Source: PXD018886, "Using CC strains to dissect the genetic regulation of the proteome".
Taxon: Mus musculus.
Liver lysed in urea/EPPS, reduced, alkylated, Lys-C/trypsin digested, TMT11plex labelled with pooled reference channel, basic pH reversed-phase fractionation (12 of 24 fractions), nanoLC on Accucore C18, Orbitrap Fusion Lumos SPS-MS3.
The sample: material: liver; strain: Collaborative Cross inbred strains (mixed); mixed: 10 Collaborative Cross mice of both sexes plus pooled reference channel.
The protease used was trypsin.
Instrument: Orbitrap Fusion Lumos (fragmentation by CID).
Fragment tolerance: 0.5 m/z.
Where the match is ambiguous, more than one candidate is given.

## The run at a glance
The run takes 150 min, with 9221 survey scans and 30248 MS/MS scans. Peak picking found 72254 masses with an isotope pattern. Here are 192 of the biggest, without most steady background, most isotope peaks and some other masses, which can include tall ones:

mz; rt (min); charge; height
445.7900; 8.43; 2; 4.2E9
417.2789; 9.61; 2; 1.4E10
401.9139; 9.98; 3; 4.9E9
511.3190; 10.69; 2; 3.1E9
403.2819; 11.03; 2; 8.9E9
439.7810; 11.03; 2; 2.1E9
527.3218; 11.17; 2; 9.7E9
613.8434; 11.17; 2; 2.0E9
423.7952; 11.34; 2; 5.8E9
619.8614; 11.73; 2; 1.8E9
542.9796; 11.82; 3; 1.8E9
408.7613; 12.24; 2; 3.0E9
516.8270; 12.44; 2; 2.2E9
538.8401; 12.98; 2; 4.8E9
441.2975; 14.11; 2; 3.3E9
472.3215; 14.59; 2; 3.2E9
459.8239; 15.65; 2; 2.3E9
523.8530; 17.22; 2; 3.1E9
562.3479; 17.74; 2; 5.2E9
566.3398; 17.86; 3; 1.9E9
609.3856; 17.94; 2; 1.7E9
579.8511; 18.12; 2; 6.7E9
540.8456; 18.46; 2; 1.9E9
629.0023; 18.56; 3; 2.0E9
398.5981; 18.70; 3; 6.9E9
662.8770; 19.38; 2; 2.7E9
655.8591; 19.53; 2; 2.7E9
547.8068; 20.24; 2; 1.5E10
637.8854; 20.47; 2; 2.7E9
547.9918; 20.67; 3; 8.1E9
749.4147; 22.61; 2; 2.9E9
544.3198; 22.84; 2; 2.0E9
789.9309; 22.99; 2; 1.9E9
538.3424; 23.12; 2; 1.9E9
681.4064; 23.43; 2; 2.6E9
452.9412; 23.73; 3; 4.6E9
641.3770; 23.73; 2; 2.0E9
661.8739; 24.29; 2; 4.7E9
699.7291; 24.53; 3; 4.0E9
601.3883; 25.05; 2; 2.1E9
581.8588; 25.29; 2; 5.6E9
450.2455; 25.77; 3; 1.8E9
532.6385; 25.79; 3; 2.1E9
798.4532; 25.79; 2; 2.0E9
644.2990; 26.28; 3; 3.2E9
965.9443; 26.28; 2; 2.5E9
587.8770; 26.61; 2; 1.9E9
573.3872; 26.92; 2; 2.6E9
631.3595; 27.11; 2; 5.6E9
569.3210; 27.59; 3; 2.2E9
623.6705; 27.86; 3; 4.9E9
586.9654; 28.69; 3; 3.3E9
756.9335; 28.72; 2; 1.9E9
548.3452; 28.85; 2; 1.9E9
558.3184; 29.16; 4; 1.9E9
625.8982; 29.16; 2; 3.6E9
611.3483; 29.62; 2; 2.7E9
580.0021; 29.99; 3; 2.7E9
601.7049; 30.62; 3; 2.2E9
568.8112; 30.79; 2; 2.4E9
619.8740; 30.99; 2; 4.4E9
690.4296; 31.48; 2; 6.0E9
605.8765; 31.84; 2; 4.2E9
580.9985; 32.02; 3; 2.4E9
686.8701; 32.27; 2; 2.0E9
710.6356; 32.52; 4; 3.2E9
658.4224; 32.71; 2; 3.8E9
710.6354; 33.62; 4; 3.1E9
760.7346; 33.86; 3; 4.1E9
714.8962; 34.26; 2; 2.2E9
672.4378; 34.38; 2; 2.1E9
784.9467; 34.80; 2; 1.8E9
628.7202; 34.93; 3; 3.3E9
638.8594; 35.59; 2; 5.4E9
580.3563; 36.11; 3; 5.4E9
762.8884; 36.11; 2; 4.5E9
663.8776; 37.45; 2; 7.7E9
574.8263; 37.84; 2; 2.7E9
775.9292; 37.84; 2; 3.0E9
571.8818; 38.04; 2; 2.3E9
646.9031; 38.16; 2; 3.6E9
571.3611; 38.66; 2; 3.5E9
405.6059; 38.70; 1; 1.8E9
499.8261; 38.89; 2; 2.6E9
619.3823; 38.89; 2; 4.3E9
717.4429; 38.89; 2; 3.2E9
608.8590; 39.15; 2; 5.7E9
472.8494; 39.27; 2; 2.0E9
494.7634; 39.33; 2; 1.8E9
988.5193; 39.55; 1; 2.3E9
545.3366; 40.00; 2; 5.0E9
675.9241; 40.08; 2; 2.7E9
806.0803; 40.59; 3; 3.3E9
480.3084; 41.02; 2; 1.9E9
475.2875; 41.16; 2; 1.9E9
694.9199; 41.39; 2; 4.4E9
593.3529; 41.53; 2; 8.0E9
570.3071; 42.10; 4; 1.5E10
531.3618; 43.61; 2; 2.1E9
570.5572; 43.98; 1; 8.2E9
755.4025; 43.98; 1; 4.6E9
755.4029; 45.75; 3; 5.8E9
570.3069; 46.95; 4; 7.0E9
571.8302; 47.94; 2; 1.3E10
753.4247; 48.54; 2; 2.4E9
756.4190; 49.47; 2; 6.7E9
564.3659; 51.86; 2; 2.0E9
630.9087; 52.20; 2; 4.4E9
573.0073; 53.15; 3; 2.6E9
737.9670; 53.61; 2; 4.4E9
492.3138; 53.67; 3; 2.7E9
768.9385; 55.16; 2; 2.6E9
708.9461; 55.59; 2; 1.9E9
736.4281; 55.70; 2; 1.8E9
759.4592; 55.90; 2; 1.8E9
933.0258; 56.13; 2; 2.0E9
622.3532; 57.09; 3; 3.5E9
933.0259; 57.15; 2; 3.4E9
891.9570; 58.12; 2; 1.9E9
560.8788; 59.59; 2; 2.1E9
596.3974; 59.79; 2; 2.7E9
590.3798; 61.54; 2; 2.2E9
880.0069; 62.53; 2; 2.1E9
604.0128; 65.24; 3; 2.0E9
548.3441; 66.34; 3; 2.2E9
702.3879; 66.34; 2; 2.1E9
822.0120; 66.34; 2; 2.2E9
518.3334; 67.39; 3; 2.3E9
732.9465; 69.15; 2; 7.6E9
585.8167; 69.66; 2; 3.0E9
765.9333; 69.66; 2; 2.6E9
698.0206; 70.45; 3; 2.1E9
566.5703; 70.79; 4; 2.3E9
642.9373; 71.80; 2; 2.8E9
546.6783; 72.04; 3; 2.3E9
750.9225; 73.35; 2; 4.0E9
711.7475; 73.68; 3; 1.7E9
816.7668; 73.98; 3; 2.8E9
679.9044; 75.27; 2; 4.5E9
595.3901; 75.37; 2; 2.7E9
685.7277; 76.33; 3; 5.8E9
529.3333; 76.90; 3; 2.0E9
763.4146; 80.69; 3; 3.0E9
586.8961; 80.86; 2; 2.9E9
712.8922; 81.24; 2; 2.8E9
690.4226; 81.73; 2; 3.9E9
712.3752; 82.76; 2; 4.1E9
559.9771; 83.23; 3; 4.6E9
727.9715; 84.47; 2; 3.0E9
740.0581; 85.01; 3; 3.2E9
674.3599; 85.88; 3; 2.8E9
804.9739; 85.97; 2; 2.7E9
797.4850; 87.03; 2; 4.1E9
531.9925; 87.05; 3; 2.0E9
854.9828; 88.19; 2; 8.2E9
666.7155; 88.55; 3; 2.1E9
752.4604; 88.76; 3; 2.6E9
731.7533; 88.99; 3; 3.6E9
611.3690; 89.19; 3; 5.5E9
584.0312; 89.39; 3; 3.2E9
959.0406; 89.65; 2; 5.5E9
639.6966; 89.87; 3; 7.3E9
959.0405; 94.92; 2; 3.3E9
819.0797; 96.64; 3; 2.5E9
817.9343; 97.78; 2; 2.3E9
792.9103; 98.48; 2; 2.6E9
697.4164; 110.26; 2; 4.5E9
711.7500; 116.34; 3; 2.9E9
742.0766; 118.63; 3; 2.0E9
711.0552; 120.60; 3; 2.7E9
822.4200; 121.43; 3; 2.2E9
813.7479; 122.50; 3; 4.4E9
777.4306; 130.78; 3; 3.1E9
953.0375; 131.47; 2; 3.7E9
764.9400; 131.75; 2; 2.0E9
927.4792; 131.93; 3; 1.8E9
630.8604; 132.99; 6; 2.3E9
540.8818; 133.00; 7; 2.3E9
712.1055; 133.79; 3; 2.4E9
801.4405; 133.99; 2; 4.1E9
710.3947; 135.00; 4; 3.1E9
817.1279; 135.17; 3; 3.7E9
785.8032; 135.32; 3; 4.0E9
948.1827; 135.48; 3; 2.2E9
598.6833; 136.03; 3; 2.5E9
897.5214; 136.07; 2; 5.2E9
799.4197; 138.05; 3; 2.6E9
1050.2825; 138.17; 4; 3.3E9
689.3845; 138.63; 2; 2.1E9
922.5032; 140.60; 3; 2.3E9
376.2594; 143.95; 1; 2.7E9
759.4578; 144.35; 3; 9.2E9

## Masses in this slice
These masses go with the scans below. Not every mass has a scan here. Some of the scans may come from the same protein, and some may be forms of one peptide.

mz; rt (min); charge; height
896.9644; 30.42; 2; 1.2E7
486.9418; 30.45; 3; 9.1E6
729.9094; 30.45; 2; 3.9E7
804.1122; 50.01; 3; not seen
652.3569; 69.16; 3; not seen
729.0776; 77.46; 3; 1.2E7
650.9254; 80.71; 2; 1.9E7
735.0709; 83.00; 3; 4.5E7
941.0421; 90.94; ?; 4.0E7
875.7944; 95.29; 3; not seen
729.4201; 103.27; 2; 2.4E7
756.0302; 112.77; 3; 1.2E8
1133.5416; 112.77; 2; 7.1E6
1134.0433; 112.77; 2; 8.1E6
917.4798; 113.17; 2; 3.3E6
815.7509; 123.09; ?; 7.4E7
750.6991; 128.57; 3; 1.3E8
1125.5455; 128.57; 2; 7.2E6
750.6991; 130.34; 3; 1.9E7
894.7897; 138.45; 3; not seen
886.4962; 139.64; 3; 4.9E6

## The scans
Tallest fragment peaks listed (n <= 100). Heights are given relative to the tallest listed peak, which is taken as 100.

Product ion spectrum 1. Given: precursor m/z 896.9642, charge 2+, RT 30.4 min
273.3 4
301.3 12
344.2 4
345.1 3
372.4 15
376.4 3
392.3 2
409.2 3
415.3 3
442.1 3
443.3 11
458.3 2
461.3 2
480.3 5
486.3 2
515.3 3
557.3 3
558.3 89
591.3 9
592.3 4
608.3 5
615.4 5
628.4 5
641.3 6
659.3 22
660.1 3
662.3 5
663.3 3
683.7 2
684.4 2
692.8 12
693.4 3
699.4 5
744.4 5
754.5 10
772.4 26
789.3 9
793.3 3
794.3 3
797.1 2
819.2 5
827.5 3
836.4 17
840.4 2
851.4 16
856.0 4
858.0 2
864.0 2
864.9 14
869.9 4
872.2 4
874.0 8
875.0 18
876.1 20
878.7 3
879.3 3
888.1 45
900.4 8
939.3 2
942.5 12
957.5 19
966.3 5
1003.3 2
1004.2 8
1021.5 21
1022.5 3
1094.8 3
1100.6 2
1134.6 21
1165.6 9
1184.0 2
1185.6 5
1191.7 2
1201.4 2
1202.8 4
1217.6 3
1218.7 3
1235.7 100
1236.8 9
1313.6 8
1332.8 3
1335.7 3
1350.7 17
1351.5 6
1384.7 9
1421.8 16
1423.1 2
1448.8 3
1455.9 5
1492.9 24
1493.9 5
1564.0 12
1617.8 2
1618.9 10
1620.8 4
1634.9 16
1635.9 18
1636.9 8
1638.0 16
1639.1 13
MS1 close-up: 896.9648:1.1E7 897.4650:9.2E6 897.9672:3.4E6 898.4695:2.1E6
Sequences that fit:
1. [+229.1629]-AAADTLQGPMQAAYR	firm
Source protein: Enhancer of mRNA-decapping protein 4 (Edc4, Q3UJB9)
Fragment annotation: 273.3 -> a1 | 301.3 -> b1 | 344.2 -> a2 | 372.4 -> b2 | 392.3 -> y3-NH3 | 409.2 -> y3 | 415.3 -> a3 | 443.3 -> b3 | 480.3 -> y4 | 558.3 -> b4 | 591.3 -> y5-NH3 | 592.3 -> y5-NH3 13C | 608.3 -> y5 | 641.3 -> b5-H2O | 659.3 -> b5 | 754.5 -> b6-H2O | 772.4 -> b6 | 836.4 -> y7 | 888.1 -> p-H2O++ | 900.4 -> b7 | 957.5 -> b8 | 1021.5 -> y9 | 1022.5 -> y9 13C | 1134.6 -> y10 | 1185.6 -> b10 | 1217.6 -> y11-H2O | 1218.7 -> y11-NH3 | 1235.7 -> y11 | 1236.8 -> y11 13C | 1350.7 -> y12 | 1384.7 -> b12 | 1421.8 -> y13 | 1455.9 -> b13 | 1492.9 -> y14 | 1493.9 -> y14 13C | 1618.9 -> b14

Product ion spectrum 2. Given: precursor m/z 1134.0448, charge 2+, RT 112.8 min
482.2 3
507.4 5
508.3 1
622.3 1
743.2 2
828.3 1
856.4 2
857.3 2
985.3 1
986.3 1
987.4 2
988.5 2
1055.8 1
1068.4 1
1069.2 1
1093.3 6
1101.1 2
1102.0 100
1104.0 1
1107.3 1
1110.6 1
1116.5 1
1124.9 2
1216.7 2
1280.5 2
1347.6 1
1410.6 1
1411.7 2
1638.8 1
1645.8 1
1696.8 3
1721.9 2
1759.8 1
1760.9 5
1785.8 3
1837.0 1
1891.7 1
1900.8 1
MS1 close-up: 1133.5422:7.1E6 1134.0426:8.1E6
Sequences that fit:
1. [+229.1629]-HDFNIMFM[+15.9949]SFEDMK[+229.1629] picked at isotope +1	tentative
2. [+229.1629]-HDFNIM[+15.9949]FMSFEDMK[+229.1629] picked at isotope +1	tentative
3. [+229.1629]-HDFN[+0.9840]IMFM[+15.9949]SFEDMK[+229.1629]	speculative
Source protein: Sulfotransferase (Sult3a2, G5E904)
Fragment annotation for the first candidate: 482.2 -> b2 | 507.4 -> y2 | 508.3 -> y2 13C | 622.3 -> y3 | 743.2 -> b4 | 856.4 -> b5 | 857.3 -> b5 13C | 987.4 -> b6 | 988.5 -> b6 13C

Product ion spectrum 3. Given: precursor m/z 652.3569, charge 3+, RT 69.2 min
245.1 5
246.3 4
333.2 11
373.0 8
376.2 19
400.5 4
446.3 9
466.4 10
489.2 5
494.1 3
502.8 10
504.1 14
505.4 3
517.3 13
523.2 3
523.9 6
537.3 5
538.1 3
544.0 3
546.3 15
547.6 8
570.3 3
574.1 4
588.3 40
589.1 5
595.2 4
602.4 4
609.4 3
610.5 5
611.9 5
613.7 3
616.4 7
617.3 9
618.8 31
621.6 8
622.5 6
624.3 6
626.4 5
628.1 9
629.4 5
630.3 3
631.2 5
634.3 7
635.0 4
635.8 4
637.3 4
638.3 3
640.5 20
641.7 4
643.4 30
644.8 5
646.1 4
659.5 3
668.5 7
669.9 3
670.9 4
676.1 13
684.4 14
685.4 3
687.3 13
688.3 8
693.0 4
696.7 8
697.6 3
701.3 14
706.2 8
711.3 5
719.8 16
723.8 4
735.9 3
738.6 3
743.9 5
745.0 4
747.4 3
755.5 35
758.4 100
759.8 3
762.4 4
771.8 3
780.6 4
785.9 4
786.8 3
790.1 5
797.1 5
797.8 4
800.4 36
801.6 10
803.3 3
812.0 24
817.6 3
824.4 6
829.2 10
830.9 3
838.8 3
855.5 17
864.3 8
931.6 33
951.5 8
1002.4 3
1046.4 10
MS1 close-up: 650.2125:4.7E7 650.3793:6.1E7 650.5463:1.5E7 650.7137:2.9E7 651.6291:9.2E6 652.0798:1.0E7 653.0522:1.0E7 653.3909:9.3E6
Sequences that fit:
1. [+229.1629]-VAFSNQQSYIAAISAR	good
Source protein: Cytoplasmic polyadenylation element-binding protein 2 (Cpeb2, Q812E0) (or a close relative)
Fragment annotation: 333.2 -> y3 | 446.3 -> y4 | 502.8 -> b7++ | 517.3 -> y5 | 546.3 -> b8++ | 588.3 -> y6 | 589.1 -> y6 13C | 618.8 -> b9-H2O++ | 628.1 -> b9++ | 634.3 -> b4 | 684.4 -> b10++ or y7-NH3 | 701.3 -> y7 | 719.8 -> b11++ | 755.5 -> b12++ | 812.0 -> b13++ | 855.5 -> b14++ | 951.5 -> y9

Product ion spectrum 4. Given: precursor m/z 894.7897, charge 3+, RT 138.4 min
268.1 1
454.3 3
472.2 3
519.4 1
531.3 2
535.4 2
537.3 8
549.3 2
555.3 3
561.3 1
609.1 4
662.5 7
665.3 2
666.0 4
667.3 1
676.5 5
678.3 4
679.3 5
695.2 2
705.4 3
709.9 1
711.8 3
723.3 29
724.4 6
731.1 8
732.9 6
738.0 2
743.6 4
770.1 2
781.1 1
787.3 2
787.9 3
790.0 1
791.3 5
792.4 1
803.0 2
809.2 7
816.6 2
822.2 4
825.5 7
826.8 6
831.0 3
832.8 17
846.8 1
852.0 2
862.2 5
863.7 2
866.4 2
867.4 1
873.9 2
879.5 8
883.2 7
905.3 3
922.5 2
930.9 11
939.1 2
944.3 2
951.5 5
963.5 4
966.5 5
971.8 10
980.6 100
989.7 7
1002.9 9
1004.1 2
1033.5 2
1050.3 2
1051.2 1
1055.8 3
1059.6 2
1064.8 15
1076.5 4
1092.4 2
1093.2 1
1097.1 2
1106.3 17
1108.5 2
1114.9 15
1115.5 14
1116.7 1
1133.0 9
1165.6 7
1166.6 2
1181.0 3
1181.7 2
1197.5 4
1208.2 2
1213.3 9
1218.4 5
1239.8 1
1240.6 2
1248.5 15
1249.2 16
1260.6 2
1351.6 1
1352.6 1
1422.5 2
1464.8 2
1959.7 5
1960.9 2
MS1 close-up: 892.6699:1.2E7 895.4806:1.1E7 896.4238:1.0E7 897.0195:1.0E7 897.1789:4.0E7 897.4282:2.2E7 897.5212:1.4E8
Sequences that fit:
1. [+229.1629]-MVTTEC[+57.0215]PQFVQNINIENLFR	good
Source protein: Protein S100-A8 (S100a8, P27005)
Fragment annotation: 662.5 -> b4 | 678.3 -> y5 | 711.8 -> b10++ | 832.8 -> b12++ | 866.4 -> y14++ | 905.3 -> y7 | 951.5 -> b6 | 1002.9 -> b15++ | 1115.5 -> y9-NH3 or b17-H2O++ | 1260.6 -> y10

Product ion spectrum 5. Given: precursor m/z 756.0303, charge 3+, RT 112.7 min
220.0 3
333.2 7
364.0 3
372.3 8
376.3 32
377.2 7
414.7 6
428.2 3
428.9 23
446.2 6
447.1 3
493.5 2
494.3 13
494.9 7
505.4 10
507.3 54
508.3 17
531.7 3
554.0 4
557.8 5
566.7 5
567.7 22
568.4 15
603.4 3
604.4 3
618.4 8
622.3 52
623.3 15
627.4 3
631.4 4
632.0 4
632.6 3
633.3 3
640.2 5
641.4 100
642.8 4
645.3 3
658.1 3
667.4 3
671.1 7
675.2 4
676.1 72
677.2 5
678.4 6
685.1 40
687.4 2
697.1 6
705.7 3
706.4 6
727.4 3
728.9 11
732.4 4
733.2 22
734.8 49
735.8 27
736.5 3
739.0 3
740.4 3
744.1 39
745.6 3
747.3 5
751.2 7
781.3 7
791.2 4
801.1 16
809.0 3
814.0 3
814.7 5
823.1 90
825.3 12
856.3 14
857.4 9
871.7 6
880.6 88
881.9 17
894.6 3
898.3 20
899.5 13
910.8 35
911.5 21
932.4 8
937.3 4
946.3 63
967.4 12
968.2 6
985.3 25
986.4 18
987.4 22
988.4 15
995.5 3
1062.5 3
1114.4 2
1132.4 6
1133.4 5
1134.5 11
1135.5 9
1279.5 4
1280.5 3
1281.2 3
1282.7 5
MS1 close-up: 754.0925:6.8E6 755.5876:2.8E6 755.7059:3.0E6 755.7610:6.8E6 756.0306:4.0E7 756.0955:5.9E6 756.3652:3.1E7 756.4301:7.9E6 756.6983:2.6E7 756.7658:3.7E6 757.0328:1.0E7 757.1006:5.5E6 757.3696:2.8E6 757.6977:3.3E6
Sequences that fit:
1. [+229.1629]-HDFNIMFM[+15.9949]SFEDMK[+229.1629]	firm
Source protein: Sulfotransferase (Sult3a2, G5E904)
Fragment annotation: 372.3 -> b4++ | 376.3 -> y1 | 377.2 -> y1 13C | 428.9 -> b5++ | 494.3 -> b6++ | 507.3 -> y2 | 508.3 -> y2 13C | 566.7 -> y7++ | 567.7 -> b7++ | 622.3 -> y3 | 623.3 -> y3 13C | 641.4 -> b8++ | 685.1 -> b9++ | 733.2 -> y4-H2O | 751.2 -> y4 | 823.1 -> b11++ | 856.3 -> b5 | 857.4 -> b5 13C | 880.6 -> b12++ | 898.3 -> y5 | 899.5 -> y5 13C | 946.3 -> b13++ | 967.4 -> y6-H2O | 968.2 -> y6-H2O 13C | 985.3 -> y6 | 986.4 -> y6 13C | 987.4 -> b6 | 988.4 -> b6 13C | 1132.4 -> y7 | 1134.5 -> b7 | 1135.5 -> b7 13C | 1279.5 -> y8 | 1280.5 -> y8 13C

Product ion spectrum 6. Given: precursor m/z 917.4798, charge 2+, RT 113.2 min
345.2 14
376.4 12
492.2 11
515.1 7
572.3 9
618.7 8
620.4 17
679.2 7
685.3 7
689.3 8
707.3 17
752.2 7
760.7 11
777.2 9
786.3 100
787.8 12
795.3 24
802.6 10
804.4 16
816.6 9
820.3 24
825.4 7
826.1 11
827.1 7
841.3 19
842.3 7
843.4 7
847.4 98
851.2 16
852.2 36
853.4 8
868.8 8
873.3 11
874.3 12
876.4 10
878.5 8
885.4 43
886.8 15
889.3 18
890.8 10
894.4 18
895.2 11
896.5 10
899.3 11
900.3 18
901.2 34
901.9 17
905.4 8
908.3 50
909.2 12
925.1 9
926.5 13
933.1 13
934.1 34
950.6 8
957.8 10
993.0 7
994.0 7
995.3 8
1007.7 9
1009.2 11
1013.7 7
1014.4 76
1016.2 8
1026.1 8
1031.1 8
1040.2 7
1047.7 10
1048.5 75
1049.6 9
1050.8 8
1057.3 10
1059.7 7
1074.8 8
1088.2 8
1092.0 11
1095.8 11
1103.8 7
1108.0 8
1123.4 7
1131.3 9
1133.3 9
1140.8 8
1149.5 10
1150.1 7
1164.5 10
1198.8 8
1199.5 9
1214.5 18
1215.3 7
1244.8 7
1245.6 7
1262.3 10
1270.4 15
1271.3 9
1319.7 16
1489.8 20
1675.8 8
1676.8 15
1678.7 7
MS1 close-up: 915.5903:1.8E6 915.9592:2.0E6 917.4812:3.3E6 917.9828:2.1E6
Sequences that fit:
1. [+229.1629]-DFQSILDTLGGPGER	firm
Source protein: UPF0415 protein C7orf25 homolog (Q91WD4)
Fragment annotation: 345.2 -> b1 | 492.2 -> b2 | 515.1 -> y5 | 572.3 -> y6 | 620.4 -> b3 | 679.2 -> a4 | 685.3 -> y7 | 689.3 -> b4-H2O | 707.3 -> b4 | 786.3 -> y8 | 820.3 -> b5 | 901.2 -> y9 | 905.4 -> a6 | 908.3 -> p-H2O++ | 1014.4 -> y10 | 1048.5 -> b7 | 1049.6 -> b7 13C | 1149.5 -> b8 | 1214.5 -> y12 | 1319.7 -> b10 | 1489.8 -> y14

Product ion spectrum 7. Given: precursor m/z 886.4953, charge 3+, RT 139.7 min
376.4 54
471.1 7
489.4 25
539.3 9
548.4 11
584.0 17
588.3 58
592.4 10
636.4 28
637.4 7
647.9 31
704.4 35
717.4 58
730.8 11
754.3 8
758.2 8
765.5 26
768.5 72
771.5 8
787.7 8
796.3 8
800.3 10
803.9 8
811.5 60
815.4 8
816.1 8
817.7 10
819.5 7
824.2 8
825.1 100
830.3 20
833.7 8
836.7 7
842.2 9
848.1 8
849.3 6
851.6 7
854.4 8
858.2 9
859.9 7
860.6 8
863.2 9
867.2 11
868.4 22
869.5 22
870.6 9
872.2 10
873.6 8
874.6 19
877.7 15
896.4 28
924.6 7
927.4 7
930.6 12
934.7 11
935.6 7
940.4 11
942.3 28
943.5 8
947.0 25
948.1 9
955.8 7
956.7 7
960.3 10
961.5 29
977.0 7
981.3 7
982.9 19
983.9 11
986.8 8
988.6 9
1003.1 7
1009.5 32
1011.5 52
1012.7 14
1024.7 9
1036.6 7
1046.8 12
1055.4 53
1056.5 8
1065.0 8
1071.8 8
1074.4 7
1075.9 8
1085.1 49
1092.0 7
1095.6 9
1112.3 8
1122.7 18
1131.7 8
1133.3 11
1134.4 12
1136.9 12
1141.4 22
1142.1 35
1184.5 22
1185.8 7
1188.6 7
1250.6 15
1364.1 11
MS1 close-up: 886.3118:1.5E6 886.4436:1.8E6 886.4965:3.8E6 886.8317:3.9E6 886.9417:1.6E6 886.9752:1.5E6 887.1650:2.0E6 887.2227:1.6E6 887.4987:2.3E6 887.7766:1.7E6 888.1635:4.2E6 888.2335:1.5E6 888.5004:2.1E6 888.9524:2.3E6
Sequences that fit:
1. [+229.1629]-QLEAESHAAQLQILMEFLK[+229.1629]	firm
Source protein: E3 ubiquitin-protein ligase COP1 (Cop1, Q9R1A8)
Fragment annotation: 376.4 -> y1 | 489.4 -> y2 | 548.4 -> b8++ | 584.0 -> b9++ | 636.4 -> y3 | 637.4 -> y3 13C | 647.9 -> b10++ | 704.4 -> b11++ | 765.5 -> y4 | 768.5 -> b12++ | 800.3 -> b5 | 817.7 -> y12++ | 825.1 -> b13++ | 896.4 -> y5 | 947.0 -> b15++ | 1009.5 -> y6 | 1011.5 -> b16++ | 1024.7 -> b7 | 1085.1 -> b17++ | 1095.6 -> b8 | 1122.7 -> y7 | 1250.6 -> y8

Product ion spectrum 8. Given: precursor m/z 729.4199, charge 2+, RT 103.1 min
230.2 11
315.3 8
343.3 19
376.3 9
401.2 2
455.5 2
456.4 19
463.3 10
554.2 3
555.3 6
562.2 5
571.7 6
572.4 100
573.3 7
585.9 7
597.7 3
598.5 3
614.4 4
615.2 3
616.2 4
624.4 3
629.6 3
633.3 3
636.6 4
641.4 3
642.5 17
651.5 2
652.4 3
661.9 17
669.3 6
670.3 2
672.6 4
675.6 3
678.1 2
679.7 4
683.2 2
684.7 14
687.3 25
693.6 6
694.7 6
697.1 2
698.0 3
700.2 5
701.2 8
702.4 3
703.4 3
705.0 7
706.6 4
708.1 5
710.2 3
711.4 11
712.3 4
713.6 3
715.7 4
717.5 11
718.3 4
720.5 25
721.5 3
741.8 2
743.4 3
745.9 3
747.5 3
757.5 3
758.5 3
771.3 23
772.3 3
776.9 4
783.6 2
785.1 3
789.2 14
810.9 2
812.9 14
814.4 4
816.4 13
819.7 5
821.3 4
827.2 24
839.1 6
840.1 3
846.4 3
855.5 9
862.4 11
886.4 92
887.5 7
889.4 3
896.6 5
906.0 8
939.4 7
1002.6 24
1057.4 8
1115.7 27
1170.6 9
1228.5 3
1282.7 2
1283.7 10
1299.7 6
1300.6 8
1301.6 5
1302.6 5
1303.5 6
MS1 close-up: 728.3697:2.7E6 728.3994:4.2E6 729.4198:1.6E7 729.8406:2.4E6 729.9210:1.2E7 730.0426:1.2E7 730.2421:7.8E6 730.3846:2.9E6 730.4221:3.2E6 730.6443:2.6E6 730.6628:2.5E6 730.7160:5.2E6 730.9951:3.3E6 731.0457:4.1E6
Sequences that fit: not identified

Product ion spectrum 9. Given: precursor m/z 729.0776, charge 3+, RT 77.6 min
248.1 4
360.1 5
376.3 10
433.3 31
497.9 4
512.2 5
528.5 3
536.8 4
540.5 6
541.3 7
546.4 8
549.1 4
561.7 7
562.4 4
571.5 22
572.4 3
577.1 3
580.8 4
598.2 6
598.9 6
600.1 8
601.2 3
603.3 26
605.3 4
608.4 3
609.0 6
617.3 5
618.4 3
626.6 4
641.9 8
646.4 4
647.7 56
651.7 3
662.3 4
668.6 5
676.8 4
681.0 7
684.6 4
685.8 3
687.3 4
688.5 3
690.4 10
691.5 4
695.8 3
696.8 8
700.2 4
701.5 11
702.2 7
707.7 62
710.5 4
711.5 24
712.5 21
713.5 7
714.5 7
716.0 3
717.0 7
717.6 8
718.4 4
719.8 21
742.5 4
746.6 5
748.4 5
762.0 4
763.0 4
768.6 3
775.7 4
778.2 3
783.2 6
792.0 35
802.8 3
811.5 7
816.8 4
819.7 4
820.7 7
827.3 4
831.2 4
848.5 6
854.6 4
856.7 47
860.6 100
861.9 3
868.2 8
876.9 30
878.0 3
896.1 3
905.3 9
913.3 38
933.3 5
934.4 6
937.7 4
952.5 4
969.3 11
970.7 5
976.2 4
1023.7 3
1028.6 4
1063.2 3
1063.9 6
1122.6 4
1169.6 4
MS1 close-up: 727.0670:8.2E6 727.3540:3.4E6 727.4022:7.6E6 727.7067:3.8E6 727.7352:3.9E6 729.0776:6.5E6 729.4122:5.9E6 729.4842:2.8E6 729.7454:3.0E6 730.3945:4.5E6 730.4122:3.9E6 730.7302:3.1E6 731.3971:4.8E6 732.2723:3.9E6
Sequences that fit:
1. VRPLNC[+57.0215]IVAVSQNMGIGK[+229.1629]	firm
Source protein: Dihydrofolate reductase (Dhfr, P00375)
Fragment annotation: 376.3 -> y1 | 433.3 -> y2 | 546.4 -> y3 | 603.3 -> y4 | 690.4 -> y17-H2O+++ or y17-NH3+++ | 717.6 -> b13-H2O++ | 792.0 -> b14++ | 848.5 -> y6 | 860.6 -> y14++ | 876.9 -> b16++ | 905.3 -> b17++ | 952.5 -> b8 | 1122.6 -> b10

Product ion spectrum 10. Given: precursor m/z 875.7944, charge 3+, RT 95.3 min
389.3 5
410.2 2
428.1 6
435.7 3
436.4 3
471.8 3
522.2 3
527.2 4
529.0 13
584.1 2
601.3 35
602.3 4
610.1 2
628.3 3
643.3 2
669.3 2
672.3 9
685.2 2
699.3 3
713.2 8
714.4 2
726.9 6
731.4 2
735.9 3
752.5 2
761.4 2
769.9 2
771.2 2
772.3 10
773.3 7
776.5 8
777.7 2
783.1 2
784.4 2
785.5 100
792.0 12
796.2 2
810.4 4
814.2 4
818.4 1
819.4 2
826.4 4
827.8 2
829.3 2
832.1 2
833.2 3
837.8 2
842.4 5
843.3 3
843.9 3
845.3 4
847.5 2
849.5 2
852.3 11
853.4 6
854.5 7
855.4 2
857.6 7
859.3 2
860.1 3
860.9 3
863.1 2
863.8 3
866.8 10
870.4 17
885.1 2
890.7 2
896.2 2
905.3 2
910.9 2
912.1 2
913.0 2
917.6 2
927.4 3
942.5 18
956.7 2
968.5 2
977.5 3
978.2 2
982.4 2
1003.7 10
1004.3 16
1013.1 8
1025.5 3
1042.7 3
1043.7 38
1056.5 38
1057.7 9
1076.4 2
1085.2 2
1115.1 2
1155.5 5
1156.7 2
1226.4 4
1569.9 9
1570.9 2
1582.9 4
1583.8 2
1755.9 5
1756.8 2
Sequences that fit:
1. [+229.1629]-ALTQEVATPDSQVWPTAPDITR	firm
Source protein: Enhancer of mRNA-decapping protein 4 (Edc4, Q3UJB9)
Fragment annotation: 389.3 -> y3 | 435.7 -> y8++ | 529.0 -> y9++ | 601.3 -> y5 | 602.3 -> y5 13C | 643.3 -> b4 | 672.3 -> y6 | 726.9 -> b12-H2O++ | 735.9 -> b12++ | 772.3 -> b5 | 776.5 -> b13-H2O++ | 785.5 -> b13++ | 792.0 -> y14++ | 842.4 -> y15++ | 854.5 -> b6-NH3 | 855.4 -> b6-NH3 13C | 870.4 -> y8 | 942.5 -> b7 | 977.5 -> b16++ | 1004.3 -> b17-H2O++ | 1013.1 -> b17++ | 1025.5 -> b8-H2O | 1043.7 -> b8 | 1056.5 -> y9 | 1057.7 -> y9 13C | 1155.5 -> y10 | 1569.9 -> b13 | 1570.9 -> b13 13C | 1582.9 -> y14 | 1583.8 -> y14 13C | 1755.9 -> b14 | 1756.8 -> b14 13C

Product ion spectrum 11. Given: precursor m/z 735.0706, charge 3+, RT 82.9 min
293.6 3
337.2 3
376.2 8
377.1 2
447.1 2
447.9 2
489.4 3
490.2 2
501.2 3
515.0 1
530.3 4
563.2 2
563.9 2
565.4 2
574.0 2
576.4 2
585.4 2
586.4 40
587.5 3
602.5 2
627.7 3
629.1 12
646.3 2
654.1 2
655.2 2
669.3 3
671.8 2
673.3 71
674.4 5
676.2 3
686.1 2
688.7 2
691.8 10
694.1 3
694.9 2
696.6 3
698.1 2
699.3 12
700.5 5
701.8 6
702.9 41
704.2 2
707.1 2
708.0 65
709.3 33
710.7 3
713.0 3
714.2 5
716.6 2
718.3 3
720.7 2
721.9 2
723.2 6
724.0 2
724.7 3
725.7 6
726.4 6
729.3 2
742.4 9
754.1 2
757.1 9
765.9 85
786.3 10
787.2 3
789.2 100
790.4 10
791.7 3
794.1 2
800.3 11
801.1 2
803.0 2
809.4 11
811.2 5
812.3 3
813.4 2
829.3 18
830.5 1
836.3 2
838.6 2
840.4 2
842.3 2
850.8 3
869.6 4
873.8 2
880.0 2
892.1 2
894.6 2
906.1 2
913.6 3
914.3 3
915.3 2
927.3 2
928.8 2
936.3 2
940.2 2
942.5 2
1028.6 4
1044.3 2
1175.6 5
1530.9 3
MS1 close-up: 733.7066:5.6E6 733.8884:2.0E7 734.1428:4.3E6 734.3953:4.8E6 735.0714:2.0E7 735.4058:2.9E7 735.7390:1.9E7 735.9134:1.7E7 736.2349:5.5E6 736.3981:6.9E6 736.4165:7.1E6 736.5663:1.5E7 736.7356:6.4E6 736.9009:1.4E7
Sequences that fit:
1. [+229.1629]-SGNMGIPGTMNQISPLK[+229.1629]	firm
Source protein: Cytoplasmic polyadenylation element-binding protein 2 (Cpeb2, Q812E0)
Fragment annotation: 293.6 -> y3++ | 337.2 -> y4++ | 376.2 -> y1 | 377.1 -> y1 13C | 489.4 -> y2 | 586.4 -> y3 | 587.5 -> y3 13C | 673.3 -> y4 | 674.4 -> y4 13C | 676.2 -> b5 | 699.3 -> y11-NH3++ or y11-H2O++ | 708.0 -> y11++ | 709.3 -> b12++ | 757.1 -> b13-H2O++ | 765.9 -> b13++ | 786.3 -> y5 | 787.2 -> y5 13C | 789.2 -> b6 | 790.4 -> b6 13C | 800.3 -> b14-H2O++ | 809.4 -> b14++ | 1028.6 -> y7 | 1044.3 -> b9 | 1175.6 -> b10

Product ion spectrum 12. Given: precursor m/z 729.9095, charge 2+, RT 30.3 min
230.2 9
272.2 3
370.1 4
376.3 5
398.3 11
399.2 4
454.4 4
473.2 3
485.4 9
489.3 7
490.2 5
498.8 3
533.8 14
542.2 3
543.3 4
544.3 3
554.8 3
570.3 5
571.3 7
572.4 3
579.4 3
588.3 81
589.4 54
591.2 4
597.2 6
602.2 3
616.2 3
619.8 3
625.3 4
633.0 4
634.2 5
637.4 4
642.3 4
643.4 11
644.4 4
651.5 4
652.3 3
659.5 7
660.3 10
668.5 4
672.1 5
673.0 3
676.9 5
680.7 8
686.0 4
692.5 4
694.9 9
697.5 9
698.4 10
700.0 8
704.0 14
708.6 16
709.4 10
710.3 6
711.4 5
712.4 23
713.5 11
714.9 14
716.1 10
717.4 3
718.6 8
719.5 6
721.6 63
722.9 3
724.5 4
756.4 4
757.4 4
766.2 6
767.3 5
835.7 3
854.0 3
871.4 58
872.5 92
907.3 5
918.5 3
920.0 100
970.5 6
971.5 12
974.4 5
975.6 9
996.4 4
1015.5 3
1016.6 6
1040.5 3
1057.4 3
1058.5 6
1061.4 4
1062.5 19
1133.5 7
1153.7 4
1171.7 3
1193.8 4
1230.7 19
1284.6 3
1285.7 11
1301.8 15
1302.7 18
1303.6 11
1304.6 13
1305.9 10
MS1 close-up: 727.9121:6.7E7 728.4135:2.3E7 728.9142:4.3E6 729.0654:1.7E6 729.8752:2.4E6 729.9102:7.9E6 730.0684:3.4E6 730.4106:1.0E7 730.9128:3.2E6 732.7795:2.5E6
Sequences that fit:
1. [+229.1629]-PASGTLDVSLNR	firm
Source protein: COP9 signalosome complex subunit 8 (Cops8, Q8VBV7)
Fragment annotation: 272.2 -> y2-NH3 | 398.3 -> b2 | 399.2 -> b2 13C | 485.4 -> b3 | 489.3 -> y4 | 542.2 -> b4 | 588.3 -> y5 | 625.3 -> b5-H2O | 643.4 -> b5 | 644.4 -> b5 13C | 756.4 -> b6 | 871.4 -> b7 | 970.5 -> b8 | 974.4 -> y9 | 1061.4 -> y10 | 1284.6 -> b11

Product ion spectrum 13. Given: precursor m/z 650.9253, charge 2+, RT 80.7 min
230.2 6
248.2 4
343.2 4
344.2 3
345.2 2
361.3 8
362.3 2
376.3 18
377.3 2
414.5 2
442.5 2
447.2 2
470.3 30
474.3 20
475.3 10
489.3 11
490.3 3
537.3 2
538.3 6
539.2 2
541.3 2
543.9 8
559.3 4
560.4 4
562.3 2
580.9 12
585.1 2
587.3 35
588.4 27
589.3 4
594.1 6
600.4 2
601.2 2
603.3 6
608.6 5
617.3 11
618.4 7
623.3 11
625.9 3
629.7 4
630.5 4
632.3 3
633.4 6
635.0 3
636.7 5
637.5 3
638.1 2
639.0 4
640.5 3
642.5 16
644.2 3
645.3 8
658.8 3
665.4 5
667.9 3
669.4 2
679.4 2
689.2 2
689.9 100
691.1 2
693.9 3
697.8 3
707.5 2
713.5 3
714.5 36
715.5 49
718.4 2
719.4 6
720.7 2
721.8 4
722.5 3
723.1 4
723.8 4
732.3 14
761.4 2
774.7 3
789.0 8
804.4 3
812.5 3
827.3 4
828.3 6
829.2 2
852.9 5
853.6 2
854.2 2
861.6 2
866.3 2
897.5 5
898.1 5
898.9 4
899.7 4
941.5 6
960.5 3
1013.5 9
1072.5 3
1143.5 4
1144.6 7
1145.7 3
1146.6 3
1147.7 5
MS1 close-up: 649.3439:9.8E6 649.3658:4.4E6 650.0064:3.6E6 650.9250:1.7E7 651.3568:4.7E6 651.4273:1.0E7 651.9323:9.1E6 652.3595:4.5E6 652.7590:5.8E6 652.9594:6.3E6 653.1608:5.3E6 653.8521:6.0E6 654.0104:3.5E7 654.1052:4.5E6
Sequences that fit:
1. [+229.1629]-MLIPQLK[+229.1629]	good
Source protein: Mediator of RNA polymerase II transcription subunit 29 (Med29, Q9DB91)
Fragment annotation: 376.3 -> y1 | 377.3 -> y1 13C | 474.3 -> b2 | 489.3 -> y2 | 490.3 -> y2 13C | 559.3 -> a3 | 587.3 -> b3 | 600.4 -> y3-NH3 | 617.3 -> y3 | 714.5 -> y4 | 812.5 -> b5

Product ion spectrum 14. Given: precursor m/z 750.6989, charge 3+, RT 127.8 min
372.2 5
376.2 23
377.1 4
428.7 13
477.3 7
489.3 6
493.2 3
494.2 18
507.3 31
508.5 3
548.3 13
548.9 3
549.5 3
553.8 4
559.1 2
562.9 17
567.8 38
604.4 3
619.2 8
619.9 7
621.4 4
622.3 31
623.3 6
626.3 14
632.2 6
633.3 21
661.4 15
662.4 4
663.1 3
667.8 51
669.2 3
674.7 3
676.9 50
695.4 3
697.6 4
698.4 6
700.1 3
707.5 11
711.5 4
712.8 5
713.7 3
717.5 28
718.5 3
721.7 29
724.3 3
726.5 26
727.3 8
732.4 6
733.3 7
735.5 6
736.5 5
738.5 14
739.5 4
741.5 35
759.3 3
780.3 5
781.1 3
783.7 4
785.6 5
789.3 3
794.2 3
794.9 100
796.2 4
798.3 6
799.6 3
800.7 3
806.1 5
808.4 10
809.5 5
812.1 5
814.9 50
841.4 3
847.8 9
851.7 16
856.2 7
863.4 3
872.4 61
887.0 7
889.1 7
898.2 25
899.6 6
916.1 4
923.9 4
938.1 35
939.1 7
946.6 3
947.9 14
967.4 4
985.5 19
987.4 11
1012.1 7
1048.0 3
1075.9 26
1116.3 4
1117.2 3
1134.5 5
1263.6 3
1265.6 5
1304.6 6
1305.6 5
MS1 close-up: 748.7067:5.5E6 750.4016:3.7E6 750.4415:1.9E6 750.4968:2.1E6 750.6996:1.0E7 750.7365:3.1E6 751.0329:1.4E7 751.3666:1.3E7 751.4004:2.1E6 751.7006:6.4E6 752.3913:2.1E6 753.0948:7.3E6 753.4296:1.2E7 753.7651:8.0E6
Relative to scan 5, this peptide measures about 15.99 Da lighter. Shared peaks include that scan's b6, b6++, b7, b7++, y1, y2, y3 and y6. Moved by the same mass, divided by the ion's charge: scan 5's b8++ to 633.3, b9++ to 676.9, b11++ to 814.9, b12++ to 872.4, b13++ to 938.1.
Sequences that fit:
1. [+229.1629]-HDFNIMFMSFEDMK[+229.1629]	firm
Source protein: Sulfotransferase (Sult3a2, G5E904)
Fragment annotation: 376.2 -> y1 | 377.1 -> y1 13C | 428.7 -> b5++ | 494.2 -> b6++ | 507.3 -> y2 | 508.5 -> y2 13C | 567.8 -> b7++ | 622.3 -> y3 | 632.2 -> y8++ | 633.3 -> b8++ | 667.8 -> b9-H2O++ | 676.9 -> b9++ | 733.3 -> y4-H2O | 741.5 -> b10-H2O++ | 814.9 -> b11++ | 872.4 -> b12++ | 938.1 -> b13++ | 967.4 -> y6-H2O | 985.5 -> y6 | 987.4 -> b6 | 1134.5 -> b7

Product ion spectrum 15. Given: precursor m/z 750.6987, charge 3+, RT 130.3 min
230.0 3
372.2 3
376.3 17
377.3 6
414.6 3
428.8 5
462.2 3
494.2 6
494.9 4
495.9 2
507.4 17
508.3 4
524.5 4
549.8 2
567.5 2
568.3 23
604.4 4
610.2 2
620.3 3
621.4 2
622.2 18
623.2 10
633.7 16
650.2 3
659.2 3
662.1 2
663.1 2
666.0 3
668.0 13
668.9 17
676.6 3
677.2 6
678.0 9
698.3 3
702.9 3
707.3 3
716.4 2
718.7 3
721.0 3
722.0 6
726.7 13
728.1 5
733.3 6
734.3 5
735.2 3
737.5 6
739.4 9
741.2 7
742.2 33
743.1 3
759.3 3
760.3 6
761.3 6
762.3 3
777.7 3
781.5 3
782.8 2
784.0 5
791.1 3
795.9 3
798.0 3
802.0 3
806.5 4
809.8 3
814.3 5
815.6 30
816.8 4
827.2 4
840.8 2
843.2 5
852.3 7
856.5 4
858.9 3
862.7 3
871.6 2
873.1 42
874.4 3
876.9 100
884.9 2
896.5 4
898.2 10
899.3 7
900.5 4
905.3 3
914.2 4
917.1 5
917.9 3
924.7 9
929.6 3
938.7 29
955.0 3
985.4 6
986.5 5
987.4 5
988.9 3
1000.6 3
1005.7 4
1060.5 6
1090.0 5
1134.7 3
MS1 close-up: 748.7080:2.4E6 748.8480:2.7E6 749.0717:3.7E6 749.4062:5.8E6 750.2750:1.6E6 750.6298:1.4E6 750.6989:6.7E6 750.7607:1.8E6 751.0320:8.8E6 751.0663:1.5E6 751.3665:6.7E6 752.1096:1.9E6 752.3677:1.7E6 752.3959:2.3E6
Same precursor as scan 14, but 2 min later. Recurring here: scan 14's b6, b8++, y2, y3 and y6.
Sequences that fit:
1. [+229.1629]-HDFNIMFMSFEDMK[+229.1629]	firm
Source protein: Sulfotransferase (Sult3a2, G5E904)
Fragment annotation: 376.3 -> y1 or y4++ | 507.4 -> y2 | 508.3 -> y2 13C | 622.2 -> y3 | 633.7 -> b8++ | 668.0 -> b9-H2O++ | 856.5 -> b5 | 898.2 -> y5 | 899.3 -> y5 13C | 985.4 -> y6 | 986.5 -> y6 13C | 987.4 -> b6

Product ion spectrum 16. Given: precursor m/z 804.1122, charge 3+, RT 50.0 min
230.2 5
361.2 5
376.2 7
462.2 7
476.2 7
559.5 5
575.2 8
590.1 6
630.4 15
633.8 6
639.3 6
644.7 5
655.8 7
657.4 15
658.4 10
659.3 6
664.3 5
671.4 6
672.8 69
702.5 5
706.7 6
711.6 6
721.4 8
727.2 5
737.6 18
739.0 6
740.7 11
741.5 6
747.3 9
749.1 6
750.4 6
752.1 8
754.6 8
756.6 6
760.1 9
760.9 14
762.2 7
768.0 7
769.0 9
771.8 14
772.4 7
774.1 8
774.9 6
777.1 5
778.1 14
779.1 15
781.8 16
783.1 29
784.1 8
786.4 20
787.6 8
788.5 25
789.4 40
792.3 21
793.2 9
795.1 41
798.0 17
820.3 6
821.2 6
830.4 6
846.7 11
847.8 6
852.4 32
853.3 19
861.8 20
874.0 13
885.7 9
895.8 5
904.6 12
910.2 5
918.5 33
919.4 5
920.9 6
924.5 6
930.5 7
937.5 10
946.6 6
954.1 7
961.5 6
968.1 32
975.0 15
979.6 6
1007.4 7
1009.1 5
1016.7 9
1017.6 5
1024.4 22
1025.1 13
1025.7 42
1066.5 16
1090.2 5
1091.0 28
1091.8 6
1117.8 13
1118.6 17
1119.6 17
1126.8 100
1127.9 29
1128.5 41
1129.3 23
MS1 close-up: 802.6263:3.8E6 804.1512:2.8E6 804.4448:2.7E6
Sequences that fit:
1. [+229.1629]-MTTTSSVEGK[+229.1629]QNLVIMGR	firm
Source protein: Dihydrofolate reductase (Dhfr, P00375)
Fragment annotation: 361.2 -> b1 | 462.2 -> b2 | 476.2 -> y4 | 575.2 -> y5 | 664.3 -> b4 | 671.4 -> y6-NH3 | 672.8 -> y10++ | 737.6 -> y11++ | 861.8 -> b12++ | 874.0 -> y14++ | 918.5 -> b13++ | 924.5 -> y15++ | 930.5 -> y8 | 937.5 -> b7 | 968.1 -> b14++ | 975.0 -> y16++ | 1025.7 -> y17++ | 1066.5 -> b8 | 1090.2 -> b16++ | 1118.6 -> b17++

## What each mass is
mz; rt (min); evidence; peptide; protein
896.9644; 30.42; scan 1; [+229.1629]-AAADTLQGPMQAAYR; Edc4
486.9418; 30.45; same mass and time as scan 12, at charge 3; [+229.1629]-PASGTLDVSLNR; Cops8
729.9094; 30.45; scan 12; [+229.1629]-PASGTLDVSLNR; Cops8
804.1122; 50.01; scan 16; [+229.1629]-MTTTSSVEGK[+229.1629]QNLVIMGR; Dhfr
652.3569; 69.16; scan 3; [+229.1629]-VAFSNQQSYIAAISAR; Cpeb2 (or a close relative)
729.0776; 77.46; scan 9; VRPLNC[+57.0215]IVAVSQNMGIGK[+229.1629]; Dhfr
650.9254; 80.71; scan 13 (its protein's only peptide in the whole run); [+229.1629]-MLIPQLK[+229.1629]; Med29 (rests on one peptide)
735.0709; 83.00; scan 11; [+229.1629]-SGNMGIPGTMNQISPLK[+229.1629]; Cpeb2
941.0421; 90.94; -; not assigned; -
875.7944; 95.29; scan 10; [+229.1629]-ALTQEVATPDSQVWPTAPDITR; Edc4
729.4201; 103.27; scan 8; not assigned; -
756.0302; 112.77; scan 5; [+229.1629]-HDFNIMFM[+15.9949]SFEDMK[+229.1629]; Sult3a2
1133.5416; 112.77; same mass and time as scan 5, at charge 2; [+229.1629]-HDFNIMFM[+15.9949]SFEDMK[+229.1629]; Sult3a2
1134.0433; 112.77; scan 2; [+229.1629]-HDFNIMFM[+15.9949]SFEDMK[+229.1629] picked at isotope +1 (modification uncertain); Sult3a2
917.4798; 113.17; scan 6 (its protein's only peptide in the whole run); [+229.1629]-DFQSILDTLGGPGER; UPF0415 protein C7orf25 homolog (Q91WD4) (rests on one peptide)
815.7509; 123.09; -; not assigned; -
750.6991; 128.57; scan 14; [+229.1629]-HDFNIMFMSFEDMK[+229.1629]; Sult3a2
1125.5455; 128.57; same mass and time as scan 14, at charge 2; [+229.1629]-HDFNIMFMSFEDMK[+229.1629]; Sult3a2
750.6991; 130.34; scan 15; [+229.1629]-HDFNIMFMSFEDMK[+229.1629]; Sult3a2
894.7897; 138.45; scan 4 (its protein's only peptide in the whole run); [+229.1629]-MVTTEC[+57.0215]PQFVQNINIENLFR; S100a8 (rests on one peptide)
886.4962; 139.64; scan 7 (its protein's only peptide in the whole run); [+229.1629]-QLEAESHAAQLQILMEFLK[+229.1629]; Cop1 (rests on one peptide)

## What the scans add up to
- Scans 1 and 10: 2 peptides of Enhancer of mRNA-decapping protein 4 (Edc4, Q3UJB9). These scans cover residues 819-840 and 1106-1120 of its 1406 residues.
- Scans 3 and 11: 2 peptides of Cytoplasmic polyadenylation element-binding protein 2 (Cpeb2, Q812E0). These scans cover residues 83-99 and 419-434 of its 521 residues. 1 of the peptides could also come from a close relative.
- Scans 9 and 16: 2 peptides of Dihydrofolate reductase (Dhfr, P00375). These scans cover residues 2-19 and 38-55 of its 187 residues.